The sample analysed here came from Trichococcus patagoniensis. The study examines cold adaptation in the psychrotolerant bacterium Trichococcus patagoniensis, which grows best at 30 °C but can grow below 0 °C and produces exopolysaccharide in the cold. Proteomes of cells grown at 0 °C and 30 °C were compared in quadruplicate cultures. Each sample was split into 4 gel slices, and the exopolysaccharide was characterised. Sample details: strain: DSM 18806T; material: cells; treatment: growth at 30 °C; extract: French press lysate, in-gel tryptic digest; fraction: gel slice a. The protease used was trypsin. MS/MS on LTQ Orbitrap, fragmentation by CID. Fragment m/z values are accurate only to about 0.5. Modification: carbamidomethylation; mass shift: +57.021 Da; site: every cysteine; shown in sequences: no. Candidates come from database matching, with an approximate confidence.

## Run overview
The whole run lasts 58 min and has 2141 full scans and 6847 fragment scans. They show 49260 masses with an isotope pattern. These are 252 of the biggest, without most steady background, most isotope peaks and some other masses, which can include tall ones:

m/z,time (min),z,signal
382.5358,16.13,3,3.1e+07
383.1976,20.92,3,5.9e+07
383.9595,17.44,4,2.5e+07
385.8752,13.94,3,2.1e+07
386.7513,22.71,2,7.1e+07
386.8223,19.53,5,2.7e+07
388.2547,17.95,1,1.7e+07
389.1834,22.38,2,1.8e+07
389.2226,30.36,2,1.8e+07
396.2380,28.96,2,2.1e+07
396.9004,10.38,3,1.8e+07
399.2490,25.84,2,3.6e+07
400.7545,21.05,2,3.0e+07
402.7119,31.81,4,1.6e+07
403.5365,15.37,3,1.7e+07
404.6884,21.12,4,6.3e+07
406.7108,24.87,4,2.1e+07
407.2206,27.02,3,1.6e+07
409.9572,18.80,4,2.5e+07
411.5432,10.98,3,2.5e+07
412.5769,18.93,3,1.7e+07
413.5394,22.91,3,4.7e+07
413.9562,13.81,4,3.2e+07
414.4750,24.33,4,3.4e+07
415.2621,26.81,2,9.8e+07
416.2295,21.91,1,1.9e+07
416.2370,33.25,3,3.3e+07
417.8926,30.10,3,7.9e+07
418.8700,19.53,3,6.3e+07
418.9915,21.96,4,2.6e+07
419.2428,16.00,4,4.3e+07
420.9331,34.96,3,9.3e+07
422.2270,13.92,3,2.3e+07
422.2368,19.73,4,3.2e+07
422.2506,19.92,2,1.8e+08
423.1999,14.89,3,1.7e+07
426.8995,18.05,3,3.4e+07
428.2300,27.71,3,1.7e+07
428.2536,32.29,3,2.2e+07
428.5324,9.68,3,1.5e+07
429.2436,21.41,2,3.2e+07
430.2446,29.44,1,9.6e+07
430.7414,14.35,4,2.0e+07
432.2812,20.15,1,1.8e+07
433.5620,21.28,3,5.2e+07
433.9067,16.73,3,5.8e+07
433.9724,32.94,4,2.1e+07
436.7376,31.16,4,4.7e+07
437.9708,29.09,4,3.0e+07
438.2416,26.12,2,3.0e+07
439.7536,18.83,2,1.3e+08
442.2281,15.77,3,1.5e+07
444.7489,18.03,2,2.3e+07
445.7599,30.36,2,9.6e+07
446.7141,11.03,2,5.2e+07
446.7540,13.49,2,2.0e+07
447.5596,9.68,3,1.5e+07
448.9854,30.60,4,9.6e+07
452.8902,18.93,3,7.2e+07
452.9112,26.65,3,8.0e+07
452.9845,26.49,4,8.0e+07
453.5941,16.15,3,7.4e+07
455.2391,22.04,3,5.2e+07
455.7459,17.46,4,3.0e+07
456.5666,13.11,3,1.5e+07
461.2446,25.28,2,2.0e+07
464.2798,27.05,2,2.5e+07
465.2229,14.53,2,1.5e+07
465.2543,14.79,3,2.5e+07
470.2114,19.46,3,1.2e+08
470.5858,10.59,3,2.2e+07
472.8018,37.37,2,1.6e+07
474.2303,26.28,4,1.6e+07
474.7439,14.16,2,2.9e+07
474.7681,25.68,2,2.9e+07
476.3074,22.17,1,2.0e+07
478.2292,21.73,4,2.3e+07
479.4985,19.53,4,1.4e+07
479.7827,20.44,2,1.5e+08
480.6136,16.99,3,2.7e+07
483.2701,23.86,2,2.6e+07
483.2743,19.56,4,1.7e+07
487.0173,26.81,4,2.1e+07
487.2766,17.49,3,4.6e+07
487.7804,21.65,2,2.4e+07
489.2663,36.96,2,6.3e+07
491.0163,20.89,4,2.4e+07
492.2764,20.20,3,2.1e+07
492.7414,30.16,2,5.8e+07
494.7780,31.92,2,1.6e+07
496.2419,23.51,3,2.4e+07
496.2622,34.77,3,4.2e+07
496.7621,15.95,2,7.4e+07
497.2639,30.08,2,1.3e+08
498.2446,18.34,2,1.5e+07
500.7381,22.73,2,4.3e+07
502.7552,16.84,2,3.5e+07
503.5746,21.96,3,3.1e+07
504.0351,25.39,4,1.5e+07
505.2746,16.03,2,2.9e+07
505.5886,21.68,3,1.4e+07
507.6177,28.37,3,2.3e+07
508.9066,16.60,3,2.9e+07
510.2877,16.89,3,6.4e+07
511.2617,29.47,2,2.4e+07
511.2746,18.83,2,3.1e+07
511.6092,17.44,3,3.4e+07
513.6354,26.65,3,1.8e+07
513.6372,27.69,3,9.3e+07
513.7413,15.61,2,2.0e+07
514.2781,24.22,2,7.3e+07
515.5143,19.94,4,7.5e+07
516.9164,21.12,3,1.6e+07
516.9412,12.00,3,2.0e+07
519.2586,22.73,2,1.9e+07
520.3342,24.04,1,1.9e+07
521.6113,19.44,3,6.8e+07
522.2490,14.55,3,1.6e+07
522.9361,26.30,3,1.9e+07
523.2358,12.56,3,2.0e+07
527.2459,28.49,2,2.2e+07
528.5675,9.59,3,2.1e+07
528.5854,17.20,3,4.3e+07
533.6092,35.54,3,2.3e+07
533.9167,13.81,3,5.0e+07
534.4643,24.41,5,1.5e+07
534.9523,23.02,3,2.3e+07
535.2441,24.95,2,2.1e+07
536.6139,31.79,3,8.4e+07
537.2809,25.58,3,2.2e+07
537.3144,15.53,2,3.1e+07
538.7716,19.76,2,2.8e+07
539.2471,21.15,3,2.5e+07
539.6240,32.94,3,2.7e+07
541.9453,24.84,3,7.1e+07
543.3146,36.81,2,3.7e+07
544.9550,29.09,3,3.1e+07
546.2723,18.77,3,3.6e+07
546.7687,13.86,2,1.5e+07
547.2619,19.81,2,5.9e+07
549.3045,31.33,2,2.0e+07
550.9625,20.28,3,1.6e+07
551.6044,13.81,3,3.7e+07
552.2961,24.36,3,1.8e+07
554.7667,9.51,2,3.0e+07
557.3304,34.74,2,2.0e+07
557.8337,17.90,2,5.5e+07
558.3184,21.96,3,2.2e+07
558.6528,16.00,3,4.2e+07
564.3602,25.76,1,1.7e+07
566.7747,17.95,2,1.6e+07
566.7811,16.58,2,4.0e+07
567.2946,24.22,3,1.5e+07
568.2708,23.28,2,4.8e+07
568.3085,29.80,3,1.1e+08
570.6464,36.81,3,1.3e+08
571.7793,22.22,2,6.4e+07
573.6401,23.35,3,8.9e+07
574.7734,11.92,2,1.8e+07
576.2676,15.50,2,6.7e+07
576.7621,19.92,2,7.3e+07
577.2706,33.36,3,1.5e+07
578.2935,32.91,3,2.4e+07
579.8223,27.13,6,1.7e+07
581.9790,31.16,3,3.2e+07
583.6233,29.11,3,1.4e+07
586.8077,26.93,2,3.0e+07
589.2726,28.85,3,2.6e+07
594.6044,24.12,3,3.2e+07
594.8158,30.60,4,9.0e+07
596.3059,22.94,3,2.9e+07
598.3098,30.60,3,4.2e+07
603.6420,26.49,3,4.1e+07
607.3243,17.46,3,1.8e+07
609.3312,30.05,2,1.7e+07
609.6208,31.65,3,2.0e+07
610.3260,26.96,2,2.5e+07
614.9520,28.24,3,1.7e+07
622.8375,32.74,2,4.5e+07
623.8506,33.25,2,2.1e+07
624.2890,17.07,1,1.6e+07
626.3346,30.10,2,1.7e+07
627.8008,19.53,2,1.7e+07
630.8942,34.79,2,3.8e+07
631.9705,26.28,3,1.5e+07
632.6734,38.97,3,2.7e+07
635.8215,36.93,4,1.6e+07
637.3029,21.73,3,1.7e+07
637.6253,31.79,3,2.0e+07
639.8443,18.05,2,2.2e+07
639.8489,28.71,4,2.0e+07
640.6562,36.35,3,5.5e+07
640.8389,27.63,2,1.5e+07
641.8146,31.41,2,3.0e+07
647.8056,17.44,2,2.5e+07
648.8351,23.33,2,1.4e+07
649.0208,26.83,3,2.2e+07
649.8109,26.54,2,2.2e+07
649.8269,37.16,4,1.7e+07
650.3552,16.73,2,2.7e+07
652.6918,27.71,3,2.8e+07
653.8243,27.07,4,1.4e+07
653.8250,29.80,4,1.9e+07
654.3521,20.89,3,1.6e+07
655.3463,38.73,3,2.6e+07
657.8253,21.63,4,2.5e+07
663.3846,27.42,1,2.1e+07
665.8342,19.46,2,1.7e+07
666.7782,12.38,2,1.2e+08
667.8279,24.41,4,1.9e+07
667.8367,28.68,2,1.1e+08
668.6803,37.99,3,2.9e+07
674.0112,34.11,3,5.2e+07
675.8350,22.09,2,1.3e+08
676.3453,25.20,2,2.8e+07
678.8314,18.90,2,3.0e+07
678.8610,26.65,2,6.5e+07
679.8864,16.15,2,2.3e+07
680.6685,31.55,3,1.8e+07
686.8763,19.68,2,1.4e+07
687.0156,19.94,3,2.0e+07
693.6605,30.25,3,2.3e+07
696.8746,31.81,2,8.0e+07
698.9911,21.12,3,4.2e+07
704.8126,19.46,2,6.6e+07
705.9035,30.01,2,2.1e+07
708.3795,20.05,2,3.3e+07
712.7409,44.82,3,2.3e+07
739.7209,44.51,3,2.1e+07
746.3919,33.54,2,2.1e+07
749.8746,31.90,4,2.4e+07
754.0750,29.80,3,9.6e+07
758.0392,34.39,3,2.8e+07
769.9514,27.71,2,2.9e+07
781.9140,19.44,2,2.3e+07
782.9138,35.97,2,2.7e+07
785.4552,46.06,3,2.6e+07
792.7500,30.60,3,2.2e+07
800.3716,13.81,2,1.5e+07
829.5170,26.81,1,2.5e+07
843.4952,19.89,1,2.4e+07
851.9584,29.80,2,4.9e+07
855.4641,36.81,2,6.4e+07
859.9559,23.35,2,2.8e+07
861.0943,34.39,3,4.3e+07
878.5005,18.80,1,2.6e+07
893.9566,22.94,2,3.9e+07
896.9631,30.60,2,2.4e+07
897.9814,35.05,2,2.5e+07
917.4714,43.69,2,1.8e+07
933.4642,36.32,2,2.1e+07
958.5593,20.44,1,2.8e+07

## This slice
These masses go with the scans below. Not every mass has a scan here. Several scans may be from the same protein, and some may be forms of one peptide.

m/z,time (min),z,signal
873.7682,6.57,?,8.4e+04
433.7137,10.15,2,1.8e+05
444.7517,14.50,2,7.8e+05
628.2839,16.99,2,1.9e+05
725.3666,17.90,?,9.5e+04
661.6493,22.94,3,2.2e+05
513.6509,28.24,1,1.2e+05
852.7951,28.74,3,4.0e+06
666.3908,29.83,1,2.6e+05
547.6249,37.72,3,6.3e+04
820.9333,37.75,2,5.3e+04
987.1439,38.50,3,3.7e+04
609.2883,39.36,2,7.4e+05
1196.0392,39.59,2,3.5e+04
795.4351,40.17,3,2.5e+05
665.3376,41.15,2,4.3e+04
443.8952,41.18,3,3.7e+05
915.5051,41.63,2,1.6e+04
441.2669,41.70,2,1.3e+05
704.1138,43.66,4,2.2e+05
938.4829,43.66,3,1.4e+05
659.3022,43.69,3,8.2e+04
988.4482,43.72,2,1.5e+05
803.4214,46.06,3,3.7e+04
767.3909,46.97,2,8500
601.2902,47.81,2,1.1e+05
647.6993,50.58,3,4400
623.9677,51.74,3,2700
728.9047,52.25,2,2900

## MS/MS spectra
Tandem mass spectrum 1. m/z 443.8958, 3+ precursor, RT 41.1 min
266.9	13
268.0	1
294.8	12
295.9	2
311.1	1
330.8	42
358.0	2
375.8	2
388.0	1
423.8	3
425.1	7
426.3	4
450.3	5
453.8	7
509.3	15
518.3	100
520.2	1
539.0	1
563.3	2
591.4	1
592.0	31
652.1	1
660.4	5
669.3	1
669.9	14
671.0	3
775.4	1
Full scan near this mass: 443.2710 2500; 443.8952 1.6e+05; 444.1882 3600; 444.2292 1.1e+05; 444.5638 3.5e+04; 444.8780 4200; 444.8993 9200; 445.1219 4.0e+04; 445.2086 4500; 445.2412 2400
Putative IDs:
* FFEMDPLFRK	99%
Fragment ions: 266.9 -> a2, 294.8 -> b2, 330.8 -> y5²⁺, 450.3 -> y3, 453.8 -> y7²⁺, 509.3 -> y8-H2O²⁺, 518.3 -> y8²⁺, 563.3 -> y4, 592.0 -> y9²⁺ or b9²⁺, 660.4 -> y5, 669.9 -> b5, 671.0 -> b5 iso1

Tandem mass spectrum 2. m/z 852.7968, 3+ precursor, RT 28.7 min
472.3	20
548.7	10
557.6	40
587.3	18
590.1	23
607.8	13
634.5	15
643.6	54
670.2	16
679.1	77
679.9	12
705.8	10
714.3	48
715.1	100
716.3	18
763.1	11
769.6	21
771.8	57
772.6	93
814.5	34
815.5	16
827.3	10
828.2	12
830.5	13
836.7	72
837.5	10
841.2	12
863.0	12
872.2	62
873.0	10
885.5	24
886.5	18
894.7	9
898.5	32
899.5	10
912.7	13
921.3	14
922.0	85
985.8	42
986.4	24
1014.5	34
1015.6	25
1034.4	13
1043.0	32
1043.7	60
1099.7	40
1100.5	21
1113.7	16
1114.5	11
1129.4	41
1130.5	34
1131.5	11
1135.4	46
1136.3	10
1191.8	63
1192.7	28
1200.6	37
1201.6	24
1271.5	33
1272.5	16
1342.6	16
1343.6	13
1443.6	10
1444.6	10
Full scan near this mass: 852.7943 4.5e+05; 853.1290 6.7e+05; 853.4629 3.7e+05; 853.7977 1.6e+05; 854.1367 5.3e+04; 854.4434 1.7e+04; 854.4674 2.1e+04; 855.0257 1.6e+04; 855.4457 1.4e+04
Putative IDs: no reliable match

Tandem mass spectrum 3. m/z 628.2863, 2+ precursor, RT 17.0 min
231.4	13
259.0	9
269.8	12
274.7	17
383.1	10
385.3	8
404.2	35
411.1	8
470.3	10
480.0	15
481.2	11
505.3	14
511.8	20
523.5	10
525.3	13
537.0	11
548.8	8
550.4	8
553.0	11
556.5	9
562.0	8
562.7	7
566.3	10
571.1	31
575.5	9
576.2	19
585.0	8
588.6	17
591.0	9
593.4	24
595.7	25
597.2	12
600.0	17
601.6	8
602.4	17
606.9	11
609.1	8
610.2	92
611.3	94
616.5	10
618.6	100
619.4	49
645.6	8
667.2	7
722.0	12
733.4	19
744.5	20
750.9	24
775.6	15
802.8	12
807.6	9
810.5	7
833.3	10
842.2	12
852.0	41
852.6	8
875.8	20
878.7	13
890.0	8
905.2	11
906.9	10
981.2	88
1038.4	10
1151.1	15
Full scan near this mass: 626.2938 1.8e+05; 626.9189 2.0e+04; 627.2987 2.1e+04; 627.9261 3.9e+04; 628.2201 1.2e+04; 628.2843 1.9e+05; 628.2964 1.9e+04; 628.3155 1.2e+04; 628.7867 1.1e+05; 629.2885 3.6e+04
Putative IDs:
* NCETYQEIAK	95%
Fragment ions: 404.2 -> b3, 505.3 -> b4, 571.1 -> y9²⁺, 852.0 -> y7, 981.2 -> y8, 1038.4 -> b8

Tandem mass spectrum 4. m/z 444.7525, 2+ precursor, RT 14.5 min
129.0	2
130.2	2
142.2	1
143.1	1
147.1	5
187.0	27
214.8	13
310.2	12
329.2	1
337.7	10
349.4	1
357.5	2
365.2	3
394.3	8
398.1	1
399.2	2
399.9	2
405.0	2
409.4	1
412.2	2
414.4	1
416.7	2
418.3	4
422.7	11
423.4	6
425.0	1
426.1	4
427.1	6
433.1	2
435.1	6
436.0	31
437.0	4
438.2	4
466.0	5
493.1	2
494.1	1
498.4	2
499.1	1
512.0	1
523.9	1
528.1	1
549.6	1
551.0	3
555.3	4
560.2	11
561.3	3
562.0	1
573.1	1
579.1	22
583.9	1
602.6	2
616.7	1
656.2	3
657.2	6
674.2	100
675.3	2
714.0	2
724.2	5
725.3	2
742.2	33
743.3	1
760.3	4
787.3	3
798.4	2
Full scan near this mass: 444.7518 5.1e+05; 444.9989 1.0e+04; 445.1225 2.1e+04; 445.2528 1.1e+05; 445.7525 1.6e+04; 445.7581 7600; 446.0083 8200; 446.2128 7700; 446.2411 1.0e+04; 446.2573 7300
Putative IDs:
* TLNHLYK	99%
Fragment ions: 129.0 -> y1-H2O, 147.1 -> y1, 187.0 -> a2, 214.8 -> b2, 310.2 -> y2, 337.7 -> y5²⁺, 394.3 -> y6²⁺, 436.0 -> p-H2O²⁺, 438.2 -> a4, 466.0 -> b4, 560.2 -> y4, 579.1 -> b5, 657.2 -> y5-NH3, 674.2 -> y5, 675.3 -> y5 iso1, 724.2 -> b6-H2O, 742.2 -> b6, 743.3 -> b6 iso1, 787.3 -> y6

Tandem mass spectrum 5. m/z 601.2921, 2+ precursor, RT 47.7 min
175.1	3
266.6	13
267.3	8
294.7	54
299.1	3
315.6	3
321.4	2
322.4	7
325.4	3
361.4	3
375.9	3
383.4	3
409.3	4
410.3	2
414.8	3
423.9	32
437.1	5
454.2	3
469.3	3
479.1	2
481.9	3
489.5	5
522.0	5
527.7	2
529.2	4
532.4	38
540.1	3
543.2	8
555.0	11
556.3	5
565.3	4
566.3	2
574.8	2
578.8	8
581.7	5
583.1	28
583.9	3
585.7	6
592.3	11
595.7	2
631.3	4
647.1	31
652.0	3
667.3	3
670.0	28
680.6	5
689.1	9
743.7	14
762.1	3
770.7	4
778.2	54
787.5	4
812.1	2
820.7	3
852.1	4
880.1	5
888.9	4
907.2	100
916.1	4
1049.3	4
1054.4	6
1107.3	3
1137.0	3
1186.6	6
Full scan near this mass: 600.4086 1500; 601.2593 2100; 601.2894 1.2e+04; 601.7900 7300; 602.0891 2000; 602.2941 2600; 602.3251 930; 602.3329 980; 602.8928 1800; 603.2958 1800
Relative to scan 1, this peptide measures about 128.10 Da lighter. The peaks in common include scan 1's b2 and b5. Shifted by that mass, divided by the ion's charge: scan 1's y5 to 532.4 (y4 here), y5²⁺ to 266.6 (y4²⁺ here), y8²⁺ to 454.2 (y7²⁺ here).
Putative IDs:
* FFEMDPLFR	99%
Fragment ions: 175.1 -> y1, 266.6 -> y4²⁺, 294.7 -> b2, 423.9 -> b3, 454.2 -> y7²⁺, 527.7 -> y8²⁺, 532.4 -> y4, 555.0 -> b4, 592.3 -> p-H2O²⁺, 647.1 -> y5, 652.0 -> b5-H2O, 670.0 -> b5, 778.2 -> y6, 880.1 -> b7, 907.2 -> y7, 1054.4 -> y8

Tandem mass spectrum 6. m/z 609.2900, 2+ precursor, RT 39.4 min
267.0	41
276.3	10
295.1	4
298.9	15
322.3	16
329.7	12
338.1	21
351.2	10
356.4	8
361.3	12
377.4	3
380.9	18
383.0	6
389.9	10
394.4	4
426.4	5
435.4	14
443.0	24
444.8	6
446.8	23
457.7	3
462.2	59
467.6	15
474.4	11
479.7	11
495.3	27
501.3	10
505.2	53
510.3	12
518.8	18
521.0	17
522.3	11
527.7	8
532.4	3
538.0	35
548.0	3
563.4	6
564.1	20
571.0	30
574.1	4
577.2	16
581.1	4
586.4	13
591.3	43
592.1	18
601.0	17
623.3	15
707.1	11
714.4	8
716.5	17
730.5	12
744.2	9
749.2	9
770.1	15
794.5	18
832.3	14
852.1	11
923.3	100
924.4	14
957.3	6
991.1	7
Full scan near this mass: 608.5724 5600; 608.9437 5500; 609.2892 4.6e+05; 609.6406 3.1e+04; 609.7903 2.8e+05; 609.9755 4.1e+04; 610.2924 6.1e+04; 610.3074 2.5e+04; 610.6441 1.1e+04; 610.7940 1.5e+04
Compared with scan 5, this peptide measures about 16.00 Da heavier. Recurring here: that scan's b2 and y4. Moved by the same mass, divided by the ion's charge: that scan's b4 to 571.0, y6 to 794.5, y7 to 923.3, y7²⁺ to 462.2.
Putative IDs:
* FFEM(+15.99)DPLFR	98%
Fragment ions: 267.0 -> a2 or y4²⁺, 295.1 -> b2, 322.3 -> y2, 435.4 -> y3, 462.2 -> y7²⁺, 532.4 -> y4, 571.0 -> b4, 794.5 -> y6, 923.3 -> y7, 924.4 -> y7 iso1

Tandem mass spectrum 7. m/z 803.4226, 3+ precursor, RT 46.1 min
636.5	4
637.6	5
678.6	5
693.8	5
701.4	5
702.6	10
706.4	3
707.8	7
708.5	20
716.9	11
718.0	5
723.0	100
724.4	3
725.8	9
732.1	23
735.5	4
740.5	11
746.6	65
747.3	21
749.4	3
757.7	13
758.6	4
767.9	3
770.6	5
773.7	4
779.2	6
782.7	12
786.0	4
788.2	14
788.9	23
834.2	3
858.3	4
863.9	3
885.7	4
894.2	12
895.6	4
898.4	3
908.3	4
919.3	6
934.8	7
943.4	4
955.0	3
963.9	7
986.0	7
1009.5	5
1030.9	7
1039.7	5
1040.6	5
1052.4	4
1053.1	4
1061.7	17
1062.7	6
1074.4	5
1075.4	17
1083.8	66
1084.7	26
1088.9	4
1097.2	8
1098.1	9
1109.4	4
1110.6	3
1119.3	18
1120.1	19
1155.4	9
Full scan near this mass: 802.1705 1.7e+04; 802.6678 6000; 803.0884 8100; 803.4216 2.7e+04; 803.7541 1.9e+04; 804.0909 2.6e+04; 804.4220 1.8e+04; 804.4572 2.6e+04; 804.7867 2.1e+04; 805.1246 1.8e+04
Putative IDs: no peptide assigned

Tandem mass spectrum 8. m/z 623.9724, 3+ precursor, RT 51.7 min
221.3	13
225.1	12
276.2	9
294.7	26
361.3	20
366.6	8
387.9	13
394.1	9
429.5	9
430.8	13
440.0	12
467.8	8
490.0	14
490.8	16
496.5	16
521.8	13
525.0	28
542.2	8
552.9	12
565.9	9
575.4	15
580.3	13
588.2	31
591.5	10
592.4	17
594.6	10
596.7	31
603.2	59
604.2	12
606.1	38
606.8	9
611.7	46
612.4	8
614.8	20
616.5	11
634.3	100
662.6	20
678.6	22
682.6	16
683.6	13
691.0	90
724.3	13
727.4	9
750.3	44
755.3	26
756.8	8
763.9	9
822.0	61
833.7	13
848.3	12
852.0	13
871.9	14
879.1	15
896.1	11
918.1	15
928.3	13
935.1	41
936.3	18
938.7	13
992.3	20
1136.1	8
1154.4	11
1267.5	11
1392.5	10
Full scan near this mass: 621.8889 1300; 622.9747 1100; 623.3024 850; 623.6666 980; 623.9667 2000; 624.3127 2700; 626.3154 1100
Putative IDs:
* LNFM(+15.99)GNEIGQFLEWR	99%
Fragment ions: 490.0 -> y3, 496.5 -> b9²⁺, 525.0 -> y8²⁺, 603.2 -> y4, 604.2 -> y4 iso1, 634.3 -> b11²⁺, 691.0 -> b12²⁺, 750.3 -> y5, 755.3 -> b13²⁺, 822.0 -> y13²⁺, 848.3 -> b14²⁺, 879.1 -> y14²⁺, 935.1 -> b8 or y7, 992.3 -> b9, 1267.5 -> b11

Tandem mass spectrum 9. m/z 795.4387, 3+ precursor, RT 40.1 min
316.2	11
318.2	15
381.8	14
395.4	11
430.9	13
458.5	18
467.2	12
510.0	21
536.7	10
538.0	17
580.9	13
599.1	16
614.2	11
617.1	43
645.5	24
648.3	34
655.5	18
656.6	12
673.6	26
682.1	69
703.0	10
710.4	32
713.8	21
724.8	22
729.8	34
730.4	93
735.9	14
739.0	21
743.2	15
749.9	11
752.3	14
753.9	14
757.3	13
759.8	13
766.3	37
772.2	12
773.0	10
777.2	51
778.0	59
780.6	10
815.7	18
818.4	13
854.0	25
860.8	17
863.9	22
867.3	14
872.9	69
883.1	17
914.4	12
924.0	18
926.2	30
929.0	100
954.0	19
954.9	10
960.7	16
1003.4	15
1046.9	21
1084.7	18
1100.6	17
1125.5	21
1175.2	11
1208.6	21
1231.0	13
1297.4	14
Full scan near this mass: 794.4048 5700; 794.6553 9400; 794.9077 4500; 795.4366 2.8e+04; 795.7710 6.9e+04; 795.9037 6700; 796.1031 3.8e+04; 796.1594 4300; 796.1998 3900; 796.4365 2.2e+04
Putative IDs: none found

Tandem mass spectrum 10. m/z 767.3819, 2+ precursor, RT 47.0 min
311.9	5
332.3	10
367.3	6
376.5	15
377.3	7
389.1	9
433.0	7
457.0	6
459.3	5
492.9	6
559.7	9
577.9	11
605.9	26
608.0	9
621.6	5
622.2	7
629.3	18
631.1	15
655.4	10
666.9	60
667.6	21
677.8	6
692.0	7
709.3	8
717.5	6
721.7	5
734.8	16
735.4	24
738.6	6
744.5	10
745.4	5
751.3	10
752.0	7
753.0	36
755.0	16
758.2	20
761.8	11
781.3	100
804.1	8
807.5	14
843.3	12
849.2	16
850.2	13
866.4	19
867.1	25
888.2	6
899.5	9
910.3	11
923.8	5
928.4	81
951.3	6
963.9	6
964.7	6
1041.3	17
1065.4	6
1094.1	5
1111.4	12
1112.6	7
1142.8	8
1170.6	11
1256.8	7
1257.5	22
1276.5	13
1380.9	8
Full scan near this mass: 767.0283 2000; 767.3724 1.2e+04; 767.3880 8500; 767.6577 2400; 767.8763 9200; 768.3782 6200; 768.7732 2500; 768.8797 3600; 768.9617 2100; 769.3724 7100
Putative IDs:
* YLSEIFNPFM(+15.99)TR	99%
Fragment ions: 492.9 -> b4, 629.3 -> y10²⁺, 666.9 -> y5, 753.0 -> b6, 758.2 -> p-H2O²⁺, 781.3 -> y6, 849.2 -> b7-H2O, 867.1 -> b7, 910.3 -> y7-H2O, 928.4 -> y7, 1041.3 -> y8, 1111.4 -> b9, 1170.6 -> y9, 1257.5 -> y10

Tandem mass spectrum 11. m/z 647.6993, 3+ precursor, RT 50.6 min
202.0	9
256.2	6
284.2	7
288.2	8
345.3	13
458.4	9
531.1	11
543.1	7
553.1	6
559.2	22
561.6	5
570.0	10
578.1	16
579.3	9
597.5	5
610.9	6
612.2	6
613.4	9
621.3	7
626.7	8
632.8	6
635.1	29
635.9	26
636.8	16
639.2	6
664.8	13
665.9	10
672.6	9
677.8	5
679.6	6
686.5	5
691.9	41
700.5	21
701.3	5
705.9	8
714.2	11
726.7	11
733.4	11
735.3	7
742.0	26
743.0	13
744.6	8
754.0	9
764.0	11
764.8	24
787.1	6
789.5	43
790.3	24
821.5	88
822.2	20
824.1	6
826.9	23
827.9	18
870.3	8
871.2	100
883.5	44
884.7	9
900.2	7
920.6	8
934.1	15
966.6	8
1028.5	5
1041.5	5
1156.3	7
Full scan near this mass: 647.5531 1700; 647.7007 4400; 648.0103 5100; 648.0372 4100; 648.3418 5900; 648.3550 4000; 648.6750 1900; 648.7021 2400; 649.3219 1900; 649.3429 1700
Putative IDs:
* TTNDVQQIQQLITIGIR	90%
Fragment ions: 288.2 -> y2, 345.3 -> y3, 458.4 -> y4, 531.1 -> b5, 559.2 -> y5, 578.1 -> y10²⁺, 632.8 -> y11-H2O²⁺, 635.1 -> b11²⁺, 691.9 -> b12²⁺, 705.9 -> y12²⁺, 733.4 -> b13-H2O²⁺, 787.1 -> b7, 883.5 -> b16²⁺, 900.2 -> b8, 920.6 -> y16²⁺, 1028.5 -> b9, 1041.5 -> y9, 1156.3 -> b10

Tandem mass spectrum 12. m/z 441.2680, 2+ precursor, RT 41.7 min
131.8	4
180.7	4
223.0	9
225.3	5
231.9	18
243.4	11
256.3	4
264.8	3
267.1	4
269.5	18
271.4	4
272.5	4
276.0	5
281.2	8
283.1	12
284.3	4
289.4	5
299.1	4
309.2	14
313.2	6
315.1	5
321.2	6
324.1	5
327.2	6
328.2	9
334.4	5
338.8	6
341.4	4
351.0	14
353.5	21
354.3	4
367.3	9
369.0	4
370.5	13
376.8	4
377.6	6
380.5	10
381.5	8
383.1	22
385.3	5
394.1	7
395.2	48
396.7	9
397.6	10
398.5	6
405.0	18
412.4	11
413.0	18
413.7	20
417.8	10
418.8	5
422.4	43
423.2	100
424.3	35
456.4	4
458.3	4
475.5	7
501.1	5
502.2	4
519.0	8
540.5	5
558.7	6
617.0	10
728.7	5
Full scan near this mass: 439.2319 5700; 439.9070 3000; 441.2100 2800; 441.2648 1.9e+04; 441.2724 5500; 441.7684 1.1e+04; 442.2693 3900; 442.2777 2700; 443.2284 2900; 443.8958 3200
Putative IDs: no reliable match

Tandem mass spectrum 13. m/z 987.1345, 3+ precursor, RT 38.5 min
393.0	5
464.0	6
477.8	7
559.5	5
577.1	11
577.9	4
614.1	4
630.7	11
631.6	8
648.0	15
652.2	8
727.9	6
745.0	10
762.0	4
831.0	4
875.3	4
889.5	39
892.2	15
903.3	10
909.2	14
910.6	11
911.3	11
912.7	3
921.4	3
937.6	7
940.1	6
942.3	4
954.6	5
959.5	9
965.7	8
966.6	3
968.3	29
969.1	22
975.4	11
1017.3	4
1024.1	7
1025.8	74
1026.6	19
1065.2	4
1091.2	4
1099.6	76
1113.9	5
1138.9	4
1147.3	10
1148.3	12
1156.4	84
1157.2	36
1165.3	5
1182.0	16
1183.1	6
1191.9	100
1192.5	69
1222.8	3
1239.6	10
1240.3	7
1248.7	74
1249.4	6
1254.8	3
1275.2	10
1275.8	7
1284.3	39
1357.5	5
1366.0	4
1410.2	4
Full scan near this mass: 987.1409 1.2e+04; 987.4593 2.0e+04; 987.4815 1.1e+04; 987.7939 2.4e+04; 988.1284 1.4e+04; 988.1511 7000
Putative IDs:
* NDYALANFDGTPTFEYADPNRAINNR	99%
Fragment ions: 393.0 -> b3, 464.0 -> b4, 477.8 -> y8²⁺, 577.1 -> b5, 577.9 -> b5 iso1, 648.0 -> b6, 652.2 -> y11²⁺, 762.0 -> b7, 889.5 -> y15²⁺, 892.2 -> b8-NH3, 909.2 -> b8, 910.6 -> b16²⁺, 940.1 -> y16²⁺, 954.6 -> y8, 959.5 -> y17-H2O²⁺, 968.3 -> y17²⁺, 1025.8 -> y18²⁺, 1099.6 -> y19²⁺, 1147.3 -> y20-H2O²⁺, 1156.4 -> y20²⁺, 1165.3 -> b11-NH3, 1191.9 -> y21²⁺, 1239.6 -> y22-H2O²⁺, 1248.7 -> y22²⁺, 1275.2 -> y23-H2O²⁺, 1284.3 -> y23²⁺

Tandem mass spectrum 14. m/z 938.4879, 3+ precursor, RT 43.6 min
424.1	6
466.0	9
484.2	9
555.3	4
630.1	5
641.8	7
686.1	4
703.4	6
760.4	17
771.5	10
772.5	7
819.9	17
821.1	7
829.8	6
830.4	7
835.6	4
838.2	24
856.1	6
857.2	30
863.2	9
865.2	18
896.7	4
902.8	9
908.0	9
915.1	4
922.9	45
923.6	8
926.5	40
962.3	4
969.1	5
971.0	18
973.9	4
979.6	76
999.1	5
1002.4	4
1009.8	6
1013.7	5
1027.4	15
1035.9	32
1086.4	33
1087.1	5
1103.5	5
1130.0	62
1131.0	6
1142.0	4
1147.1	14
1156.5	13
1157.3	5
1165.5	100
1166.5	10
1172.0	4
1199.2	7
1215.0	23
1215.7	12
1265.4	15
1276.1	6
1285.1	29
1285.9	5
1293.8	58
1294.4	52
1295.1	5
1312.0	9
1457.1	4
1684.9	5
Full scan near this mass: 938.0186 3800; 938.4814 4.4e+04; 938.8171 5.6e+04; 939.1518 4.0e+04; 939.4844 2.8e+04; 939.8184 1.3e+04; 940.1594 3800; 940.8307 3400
Putative IDs:
* LIGTVASTILDADGNEIKEIGGNDQNR	99%
Fragment ions: 484.2 -> b5, 555.3 -> b6, 703.4 -> y6, 760.4 -> y7, 771.5 -> y22-H2O³⁺, 829.8 -> y15²⁺, 863.2 -> y25³⁺, 865.2 -> y16²⁺, 922.9 -> y17²⁺, 979.6 -> y18²⁺, 1002.4 -> y9, 1035.9 -> y19²⁺, 1086.4 -> y20²⁺, 1130.0 -> y21²⁺, 1156.5 -> y22-H2O²⁺, 1165.5 -> y22²⁺, 1199.2 -> b24²⁺, 1215.0 -> y23²⁺, 1265.4 -> y24²⁺, 1285.1 -> y25-H2O²⁺, 1293.8 -> y25²⁺, 1312.0 -> b26-NH3²⁺

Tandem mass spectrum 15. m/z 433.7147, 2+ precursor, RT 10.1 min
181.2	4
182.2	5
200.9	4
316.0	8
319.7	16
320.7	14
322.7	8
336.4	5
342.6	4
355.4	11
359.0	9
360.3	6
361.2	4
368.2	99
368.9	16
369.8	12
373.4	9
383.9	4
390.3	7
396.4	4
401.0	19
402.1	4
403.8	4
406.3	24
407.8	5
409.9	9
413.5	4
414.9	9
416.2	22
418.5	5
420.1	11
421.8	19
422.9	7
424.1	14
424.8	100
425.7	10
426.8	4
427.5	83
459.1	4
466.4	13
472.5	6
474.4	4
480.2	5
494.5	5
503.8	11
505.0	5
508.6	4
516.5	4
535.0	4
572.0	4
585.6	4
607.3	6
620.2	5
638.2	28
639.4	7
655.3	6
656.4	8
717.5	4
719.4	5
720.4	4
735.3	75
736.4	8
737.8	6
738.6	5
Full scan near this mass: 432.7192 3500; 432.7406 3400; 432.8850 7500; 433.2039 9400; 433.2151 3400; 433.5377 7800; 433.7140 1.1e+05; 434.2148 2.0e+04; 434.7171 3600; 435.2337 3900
Putative IDs:
* MPGDRYK	30%
Fragment ions: 319.7 -> y5²⁺, 368.2 -> y6²⁺, 401.0 -> b4, 402.1 -> b4 iso1, 424.8 -> p-H2O²⁺, 466.4 -> y3, 620.2 -> y5-H2O, 638.2 -> y5, 639.4 -> y5 iso1, 735.3 -> y6, 736.4 -> y6 iso1

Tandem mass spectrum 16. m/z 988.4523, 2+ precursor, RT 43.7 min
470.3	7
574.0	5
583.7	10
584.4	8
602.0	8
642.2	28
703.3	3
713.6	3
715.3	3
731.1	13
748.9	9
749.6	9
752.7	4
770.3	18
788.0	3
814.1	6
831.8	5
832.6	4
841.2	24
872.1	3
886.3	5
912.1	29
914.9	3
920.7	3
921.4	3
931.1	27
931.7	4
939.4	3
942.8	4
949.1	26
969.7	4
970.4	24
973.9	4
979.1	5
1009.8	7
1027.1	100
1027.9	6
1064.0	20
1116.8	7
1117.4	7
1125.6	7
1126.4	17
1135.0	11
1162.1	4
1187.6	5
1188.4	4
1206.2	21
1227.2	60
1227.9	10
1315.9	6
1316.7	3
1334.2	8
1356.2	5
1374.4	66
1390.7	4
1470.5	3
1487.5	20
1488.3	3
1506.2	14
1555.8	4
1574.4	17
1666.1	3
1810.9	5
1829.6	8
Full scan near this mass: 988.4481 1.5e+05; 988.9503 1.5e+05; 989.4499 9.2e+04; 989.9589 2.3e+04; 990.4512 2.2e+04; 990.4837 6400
Putative IDs:
* TGGWSLFTVDAAQGDCYK	99%
Fragment ions: 574.0 -> a6, 602.0 -> b6, 642.2 -> y5, 731.1 -> b7-H2O, 748.9 -> b7, 770.3 -> y6, 841.2 -> y7, 912.1 -> y8, 931.1 -> b9-H2O, 949.1 -> b9, 1027.1 -> y9, 1027.9 -> y9 iso1, 1064.0 -> b10, 1117.4 -> b11-H2O, 1126.4 -> y10, 1206.2 -> b12, 1227.2 -> y11, 1334.2 -> b13, 1374.4 -> y12, 1470.5 -> y13-NH3, 1487.5 -> y13, 1488.3 -> y13 iso1, 1574.4 -> y14, 1829.6 -> b17

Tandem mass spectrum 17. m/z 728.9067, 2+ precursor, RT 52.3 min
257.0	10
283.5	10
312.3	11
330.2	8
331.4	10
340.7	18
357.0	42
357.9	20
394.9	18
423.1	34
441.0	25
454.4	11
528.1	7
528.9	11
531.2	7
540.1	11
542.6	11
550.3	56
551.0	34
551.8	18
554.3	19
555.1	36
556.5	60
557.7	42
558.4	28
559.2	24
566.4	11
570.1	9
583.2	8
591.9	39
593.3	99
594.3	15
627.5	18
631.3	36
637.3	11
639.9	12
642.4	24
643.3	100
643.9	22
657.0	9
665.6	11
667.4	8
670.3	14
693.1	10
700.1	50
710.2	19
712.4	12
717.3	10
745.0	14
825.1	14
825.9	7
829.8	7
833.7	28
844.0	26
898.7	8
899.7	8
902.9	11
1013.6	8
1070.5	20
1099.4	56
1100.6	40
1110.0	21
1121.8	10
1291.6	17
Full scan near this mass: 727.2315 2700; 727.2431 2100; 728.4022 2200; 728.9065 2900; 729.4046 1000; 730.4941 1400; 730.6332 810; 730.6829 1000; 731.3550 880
Putative IDs: no reliable match

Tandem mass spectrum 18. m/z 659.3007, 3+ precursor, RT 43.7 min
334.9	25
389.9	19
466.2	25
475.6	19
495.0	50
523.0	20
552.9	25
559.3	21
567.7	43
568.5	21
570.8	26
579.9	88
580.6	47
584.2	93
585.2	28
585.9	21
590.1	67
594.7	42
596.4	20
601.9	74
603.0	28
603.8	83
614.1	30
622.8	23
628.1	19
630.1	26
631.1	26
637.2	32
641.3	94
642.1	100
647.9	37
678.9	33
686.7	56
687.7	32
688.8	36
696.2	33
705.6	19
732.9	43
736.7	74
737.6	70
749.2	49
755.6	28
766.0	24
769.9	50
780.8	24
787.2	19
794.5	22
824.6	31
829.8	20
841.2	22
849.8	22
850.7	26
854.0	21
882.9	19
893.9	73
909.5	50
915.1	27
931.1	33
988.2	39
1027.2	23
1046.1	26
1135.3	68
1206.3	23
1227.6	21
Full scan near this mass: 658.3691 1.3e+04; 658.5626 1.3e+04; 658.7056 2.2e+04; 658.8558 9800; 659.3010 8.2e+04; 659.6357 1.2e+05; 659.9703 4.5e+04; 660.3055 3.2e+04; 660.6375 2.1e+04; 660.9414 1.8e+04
Same neutral mass as scan 16, at another charge and at about the same time. Recurring here: scan 16's b7, b12, y5, y6, y7 and y9.
Putative IDs:
* TGGWSLFTVDAAQGDCYK	99%
Fragment ions: 466.2 -> b9-H2O²⁺, 559.3 -> b11-H2O²⁺, 594.7 -> b12-H2O²⁺, 603.8 -> b12²⁺, 614.1 -> y11²⁺, 642.1 -> y5, 696.2 -> b14²⁺, 749.2 -> b7, 769.9 -> y6, 841.2 -> y7, 909.5 -> y16²⁺, 915.1 -> b17²⁺, 1027.2 -> y9, 1135.3 -> b11, 1206.3 -> b12

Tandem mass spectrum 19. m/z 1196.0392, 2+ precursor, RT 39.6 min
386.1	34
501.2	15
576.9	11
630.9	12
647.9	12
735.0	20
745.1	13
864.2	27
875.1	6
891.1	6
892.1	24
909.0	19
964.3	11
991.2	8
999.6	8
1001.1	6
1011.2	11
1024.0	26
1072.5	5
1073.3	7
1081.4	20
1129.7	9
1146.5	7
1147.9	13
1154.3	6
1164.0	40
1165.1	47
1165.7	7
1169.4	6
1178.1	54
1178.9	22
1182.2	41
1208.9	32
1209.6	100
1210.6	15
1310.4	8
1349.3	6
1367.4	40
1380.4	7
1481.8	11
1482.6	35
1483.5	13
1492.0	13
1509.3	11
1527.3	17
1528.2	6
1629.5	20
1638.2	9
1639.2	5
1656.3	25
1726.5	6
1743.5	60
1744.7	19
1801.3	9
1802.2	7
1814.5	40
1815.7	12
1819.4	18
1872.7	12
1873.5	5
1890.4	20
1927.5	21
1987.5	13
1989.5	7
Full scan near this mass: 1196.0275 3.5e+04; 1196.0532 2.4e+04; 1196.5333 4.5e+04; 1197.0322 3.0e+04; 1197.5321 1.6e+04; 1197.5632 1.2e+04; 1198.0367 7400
Against scan 13, the neutral mass is about 568.32 Da lighter. The peaks in common include that scan's b5, b6 and b8. Moved by the same mass, divided by the ion's charge: that scan's y8 to 386.1 (y3 here), y22²⁺ to 964.3 (y17²⁺ here), y23²⁺ to 999.6 (y18²⁺ here).
Putative IDs:
* NDYALANFDGTPTFEYADPNR	99%
Fragment ions: 386.1 -> y3, 501.2 -> y4, 576.9 -> b5, 630.9 -> b6-NH3, 647.9 -> b6, 735.0 -> y6, 745.1 -> b7-NH3, 864.2 -> y7, 891.1 -> b8-H2O, 892.1 -> b8-NH3, 909.0 -> b8, 964.3 -> y17²⁺, 999.6 -> y18²⁺, 1011.2 -> y8, 1024.0 -> b9, 1072.5 -> y19-H2O²⁺, 1081.4 -> y19²⁺ or b10, 1129.7 -> y20-H2O²⁺, 1154.3 -> a11, 1165.1 -> b11-NH3, 1182.2 -> b11, 1209.6 -> y10, 1210.6 -> y10 iso1, 1310.4 -> y11, 1349.3 -> y12-H2O, 1367.4 -> y12, 1380.4 -> b13, 1482.6 -> y13, 1483.5 -> y13 iso1, 1509.3 -> b14-H2O, 1527.3 -> b14, 1528.2 -> b14 iso1, 1629.5 -> y14, 1656.3 -> b15, 1726.5 -> y15-NH3, 1743.5 -> y15, 1744.7 -> y15 iso1, 1814.5 -> y16, 1815.7 -> y16 iso1, 1819.4 -> b16, 1872.7 -> b17-H2O, 1890.4 -> b17, 1927.5 -> y17, 1987.5 -> b18-H2O

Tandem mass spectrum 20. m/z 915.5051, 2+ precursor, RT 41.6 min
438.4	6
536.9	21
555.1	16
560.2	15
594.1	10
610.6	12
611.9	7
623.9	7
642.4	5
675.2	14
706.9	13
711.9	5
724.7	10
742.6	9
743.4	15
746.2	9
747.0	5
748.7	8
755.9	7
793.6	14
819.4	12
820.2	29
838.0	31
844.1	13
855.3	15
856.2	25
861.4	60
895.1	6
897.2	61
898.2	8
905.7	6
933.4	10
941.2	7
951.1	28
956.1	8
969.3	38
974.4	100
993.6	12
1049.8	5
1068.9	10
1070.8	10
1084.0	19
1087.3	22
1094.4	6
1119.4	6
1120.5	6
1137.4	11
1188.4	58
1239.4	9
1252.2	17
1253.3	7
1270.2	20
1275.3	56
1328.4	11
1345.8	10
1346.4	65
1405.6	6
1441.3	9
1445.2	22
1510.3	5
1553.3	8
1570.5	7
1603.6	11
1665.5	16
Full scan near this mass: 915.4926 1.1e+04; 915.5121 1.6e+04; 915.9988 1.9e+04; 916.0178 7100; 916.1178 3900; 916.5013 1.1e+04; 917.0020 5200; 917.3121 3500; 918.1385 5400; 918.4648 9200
Putative IDs:
* LIGTVASTILDADGNEIK	99%
Fragment ions: 555.1 -> b6, 560.2 -> y5, 675.2 -> y6, 743.4 -> b8, 746.2 -> y7, 844.1 -> y8-NH3, 856.2 -> b9, 861.4 -> y8, 956.1 -> y9-H2O, 969.3 -> b10, 974.4 -> y9, 1087.3 -> y10, 1137.4 -> b12-H2O, 1188.4 -> y11, 1275.3 -> y12, 1328.4 -> y13-H2O, 1346.4 -> y13, 1570.5 -> b16, 1603.6 -> y16

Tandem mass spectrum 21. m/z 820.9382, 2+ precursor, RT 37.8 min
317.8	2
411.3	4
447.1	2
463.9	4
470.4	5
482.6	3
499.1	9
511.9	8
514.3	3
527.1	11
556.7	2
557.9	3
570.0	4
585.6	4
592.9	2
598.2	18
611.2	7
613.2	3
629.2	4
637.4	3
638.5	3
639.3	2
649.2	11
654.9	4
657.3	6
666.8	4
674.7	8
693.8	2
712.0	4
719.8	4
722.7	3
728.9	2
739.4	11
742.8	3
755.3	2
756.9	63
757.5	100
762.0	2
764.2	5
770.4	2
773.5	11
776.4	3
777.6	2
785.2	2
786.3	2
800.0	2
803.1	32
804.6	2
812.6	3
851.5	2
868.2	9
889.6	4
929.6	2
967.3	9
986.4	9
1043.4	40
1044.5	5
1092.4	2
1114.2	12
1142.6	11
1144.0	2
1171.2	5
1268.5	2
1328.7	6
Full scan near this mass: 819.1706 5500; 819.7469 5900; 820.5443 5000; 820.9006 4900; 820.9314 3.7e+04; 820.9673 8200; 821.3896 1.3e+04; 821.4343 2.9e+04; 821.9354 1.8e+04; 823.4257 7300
Putative IDs:
* SPQWVGGGVVFGPTPR	99%
Fragment ions: 499.1 -> b4, 527.1 -> y5, 598.2 -> b5, 657.3 -> y6-NH3, 755.3 -> y7-H2O, 773.5 -> y7, 868.2 -> b9, 967.3 -> b10, 986.4 -> y10, 1043.4 -> y11, 1044.5 -> y11 iso1, 1114.2 -> b11, 1142.6 -> y12, 1268.5 -> b13, 1328.7 -> y13

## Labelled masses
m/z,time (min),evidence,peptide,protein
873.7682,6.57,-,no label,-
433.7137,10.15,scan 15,MPGDRYK (only a guess),"glgB, if the peptide is right"
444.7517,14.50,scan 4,TLNHLYK,glgB
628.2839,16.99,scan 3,NCETYQEIAK,ATP-binding cassette subfamily B protein (A0A2T5IPN1)
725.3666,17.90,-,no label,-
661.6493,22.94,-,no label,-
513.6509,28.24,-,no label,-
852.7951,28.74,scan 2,no label,-
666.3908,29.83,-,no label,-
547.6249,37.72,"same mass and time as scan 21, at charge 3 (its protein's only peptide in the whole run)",SPQWVGGGVVFGPTPR,rplD (rests on one peptide)
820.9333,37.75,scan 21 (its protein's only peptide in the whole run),SPQWVGGGVVFGPTPR,rplD (rests on one peptide)
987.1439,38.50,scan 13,NDYALANFDGTPTFEYADPNRAINNR,glgB
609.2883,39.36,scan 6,FFEM(+15.99)DPLFR,glgB
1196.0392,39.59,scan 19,NDYALANFDGTPTFEYADPNR,glgB
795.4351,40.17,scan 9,no label,-
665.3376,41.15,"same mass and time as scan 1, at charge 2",FFEMDPLFRK,glgB
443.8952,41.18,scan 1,FFEMDPLFRK,glgB
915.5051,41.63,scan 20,LIGTVASTILDADGNEIK,Penicillin-binding protein 1A (A0A2T5ILL5)
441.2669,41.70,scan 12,no label,-
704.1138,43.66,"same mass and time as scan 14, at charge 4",LIGTVASTILDADGNEIKEIGGNDQNR,Penicillin-binding protein 1A (A0A2T5ILL5)
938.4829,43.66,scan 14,LIGTVASTILDADGNEIKEIGGNDQNR,Penicillin-binding protein 1A (A0A2T5ILL5)
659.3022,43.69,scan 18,TGGWSLFTVDAAQGDCYK,glgB
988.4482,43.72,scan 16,TGGWSLFTVDAAQGDCYK,glgB
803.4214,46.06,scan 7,no label,-
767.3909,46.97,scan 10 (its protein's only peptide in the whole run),YLSEIFNPFM(+15.99)TR,Penicillin-binding protein 2B (A0A2T5IR55) (rests on one peptide)
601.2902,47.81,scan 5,FFEMDPLFR,glgB
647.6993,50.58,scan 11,TTNDVQQIQQLITIGIR,ATP-binding cassette subfamily B protein (A0A2T5IPN1)
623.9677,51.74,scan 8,LNFM(+15.99)GNEIGQFLEWR,glgB
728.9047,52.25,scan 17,no label,-

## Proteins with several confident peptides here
- Scans 1, 4, 5, 6, 8, 13, 16, 18 and 19: 7 peptides of 1,4-alpha-glucan branching enzyme GlgB (glgB, A0A2T5IN37). These scans cover residues 75-92, 250-275, 396-405, 469-483 and 507-513 of its 636 residues. Scan 15 may belong here too.
- Scans 3 and 11: 2 peptides of ATP-binding cassette subfamily B protein (C8U37_103172, A0A2T5IPN1). These scans cover residues 283-299 and 724-733 of its 742 residues.
- Scans 14 and 20: 2 peptides of Penicillin-binding protein 1A (C8U37_10786, A0A2T5ILL5). These scans cover residues 82-108 of its 854 residues.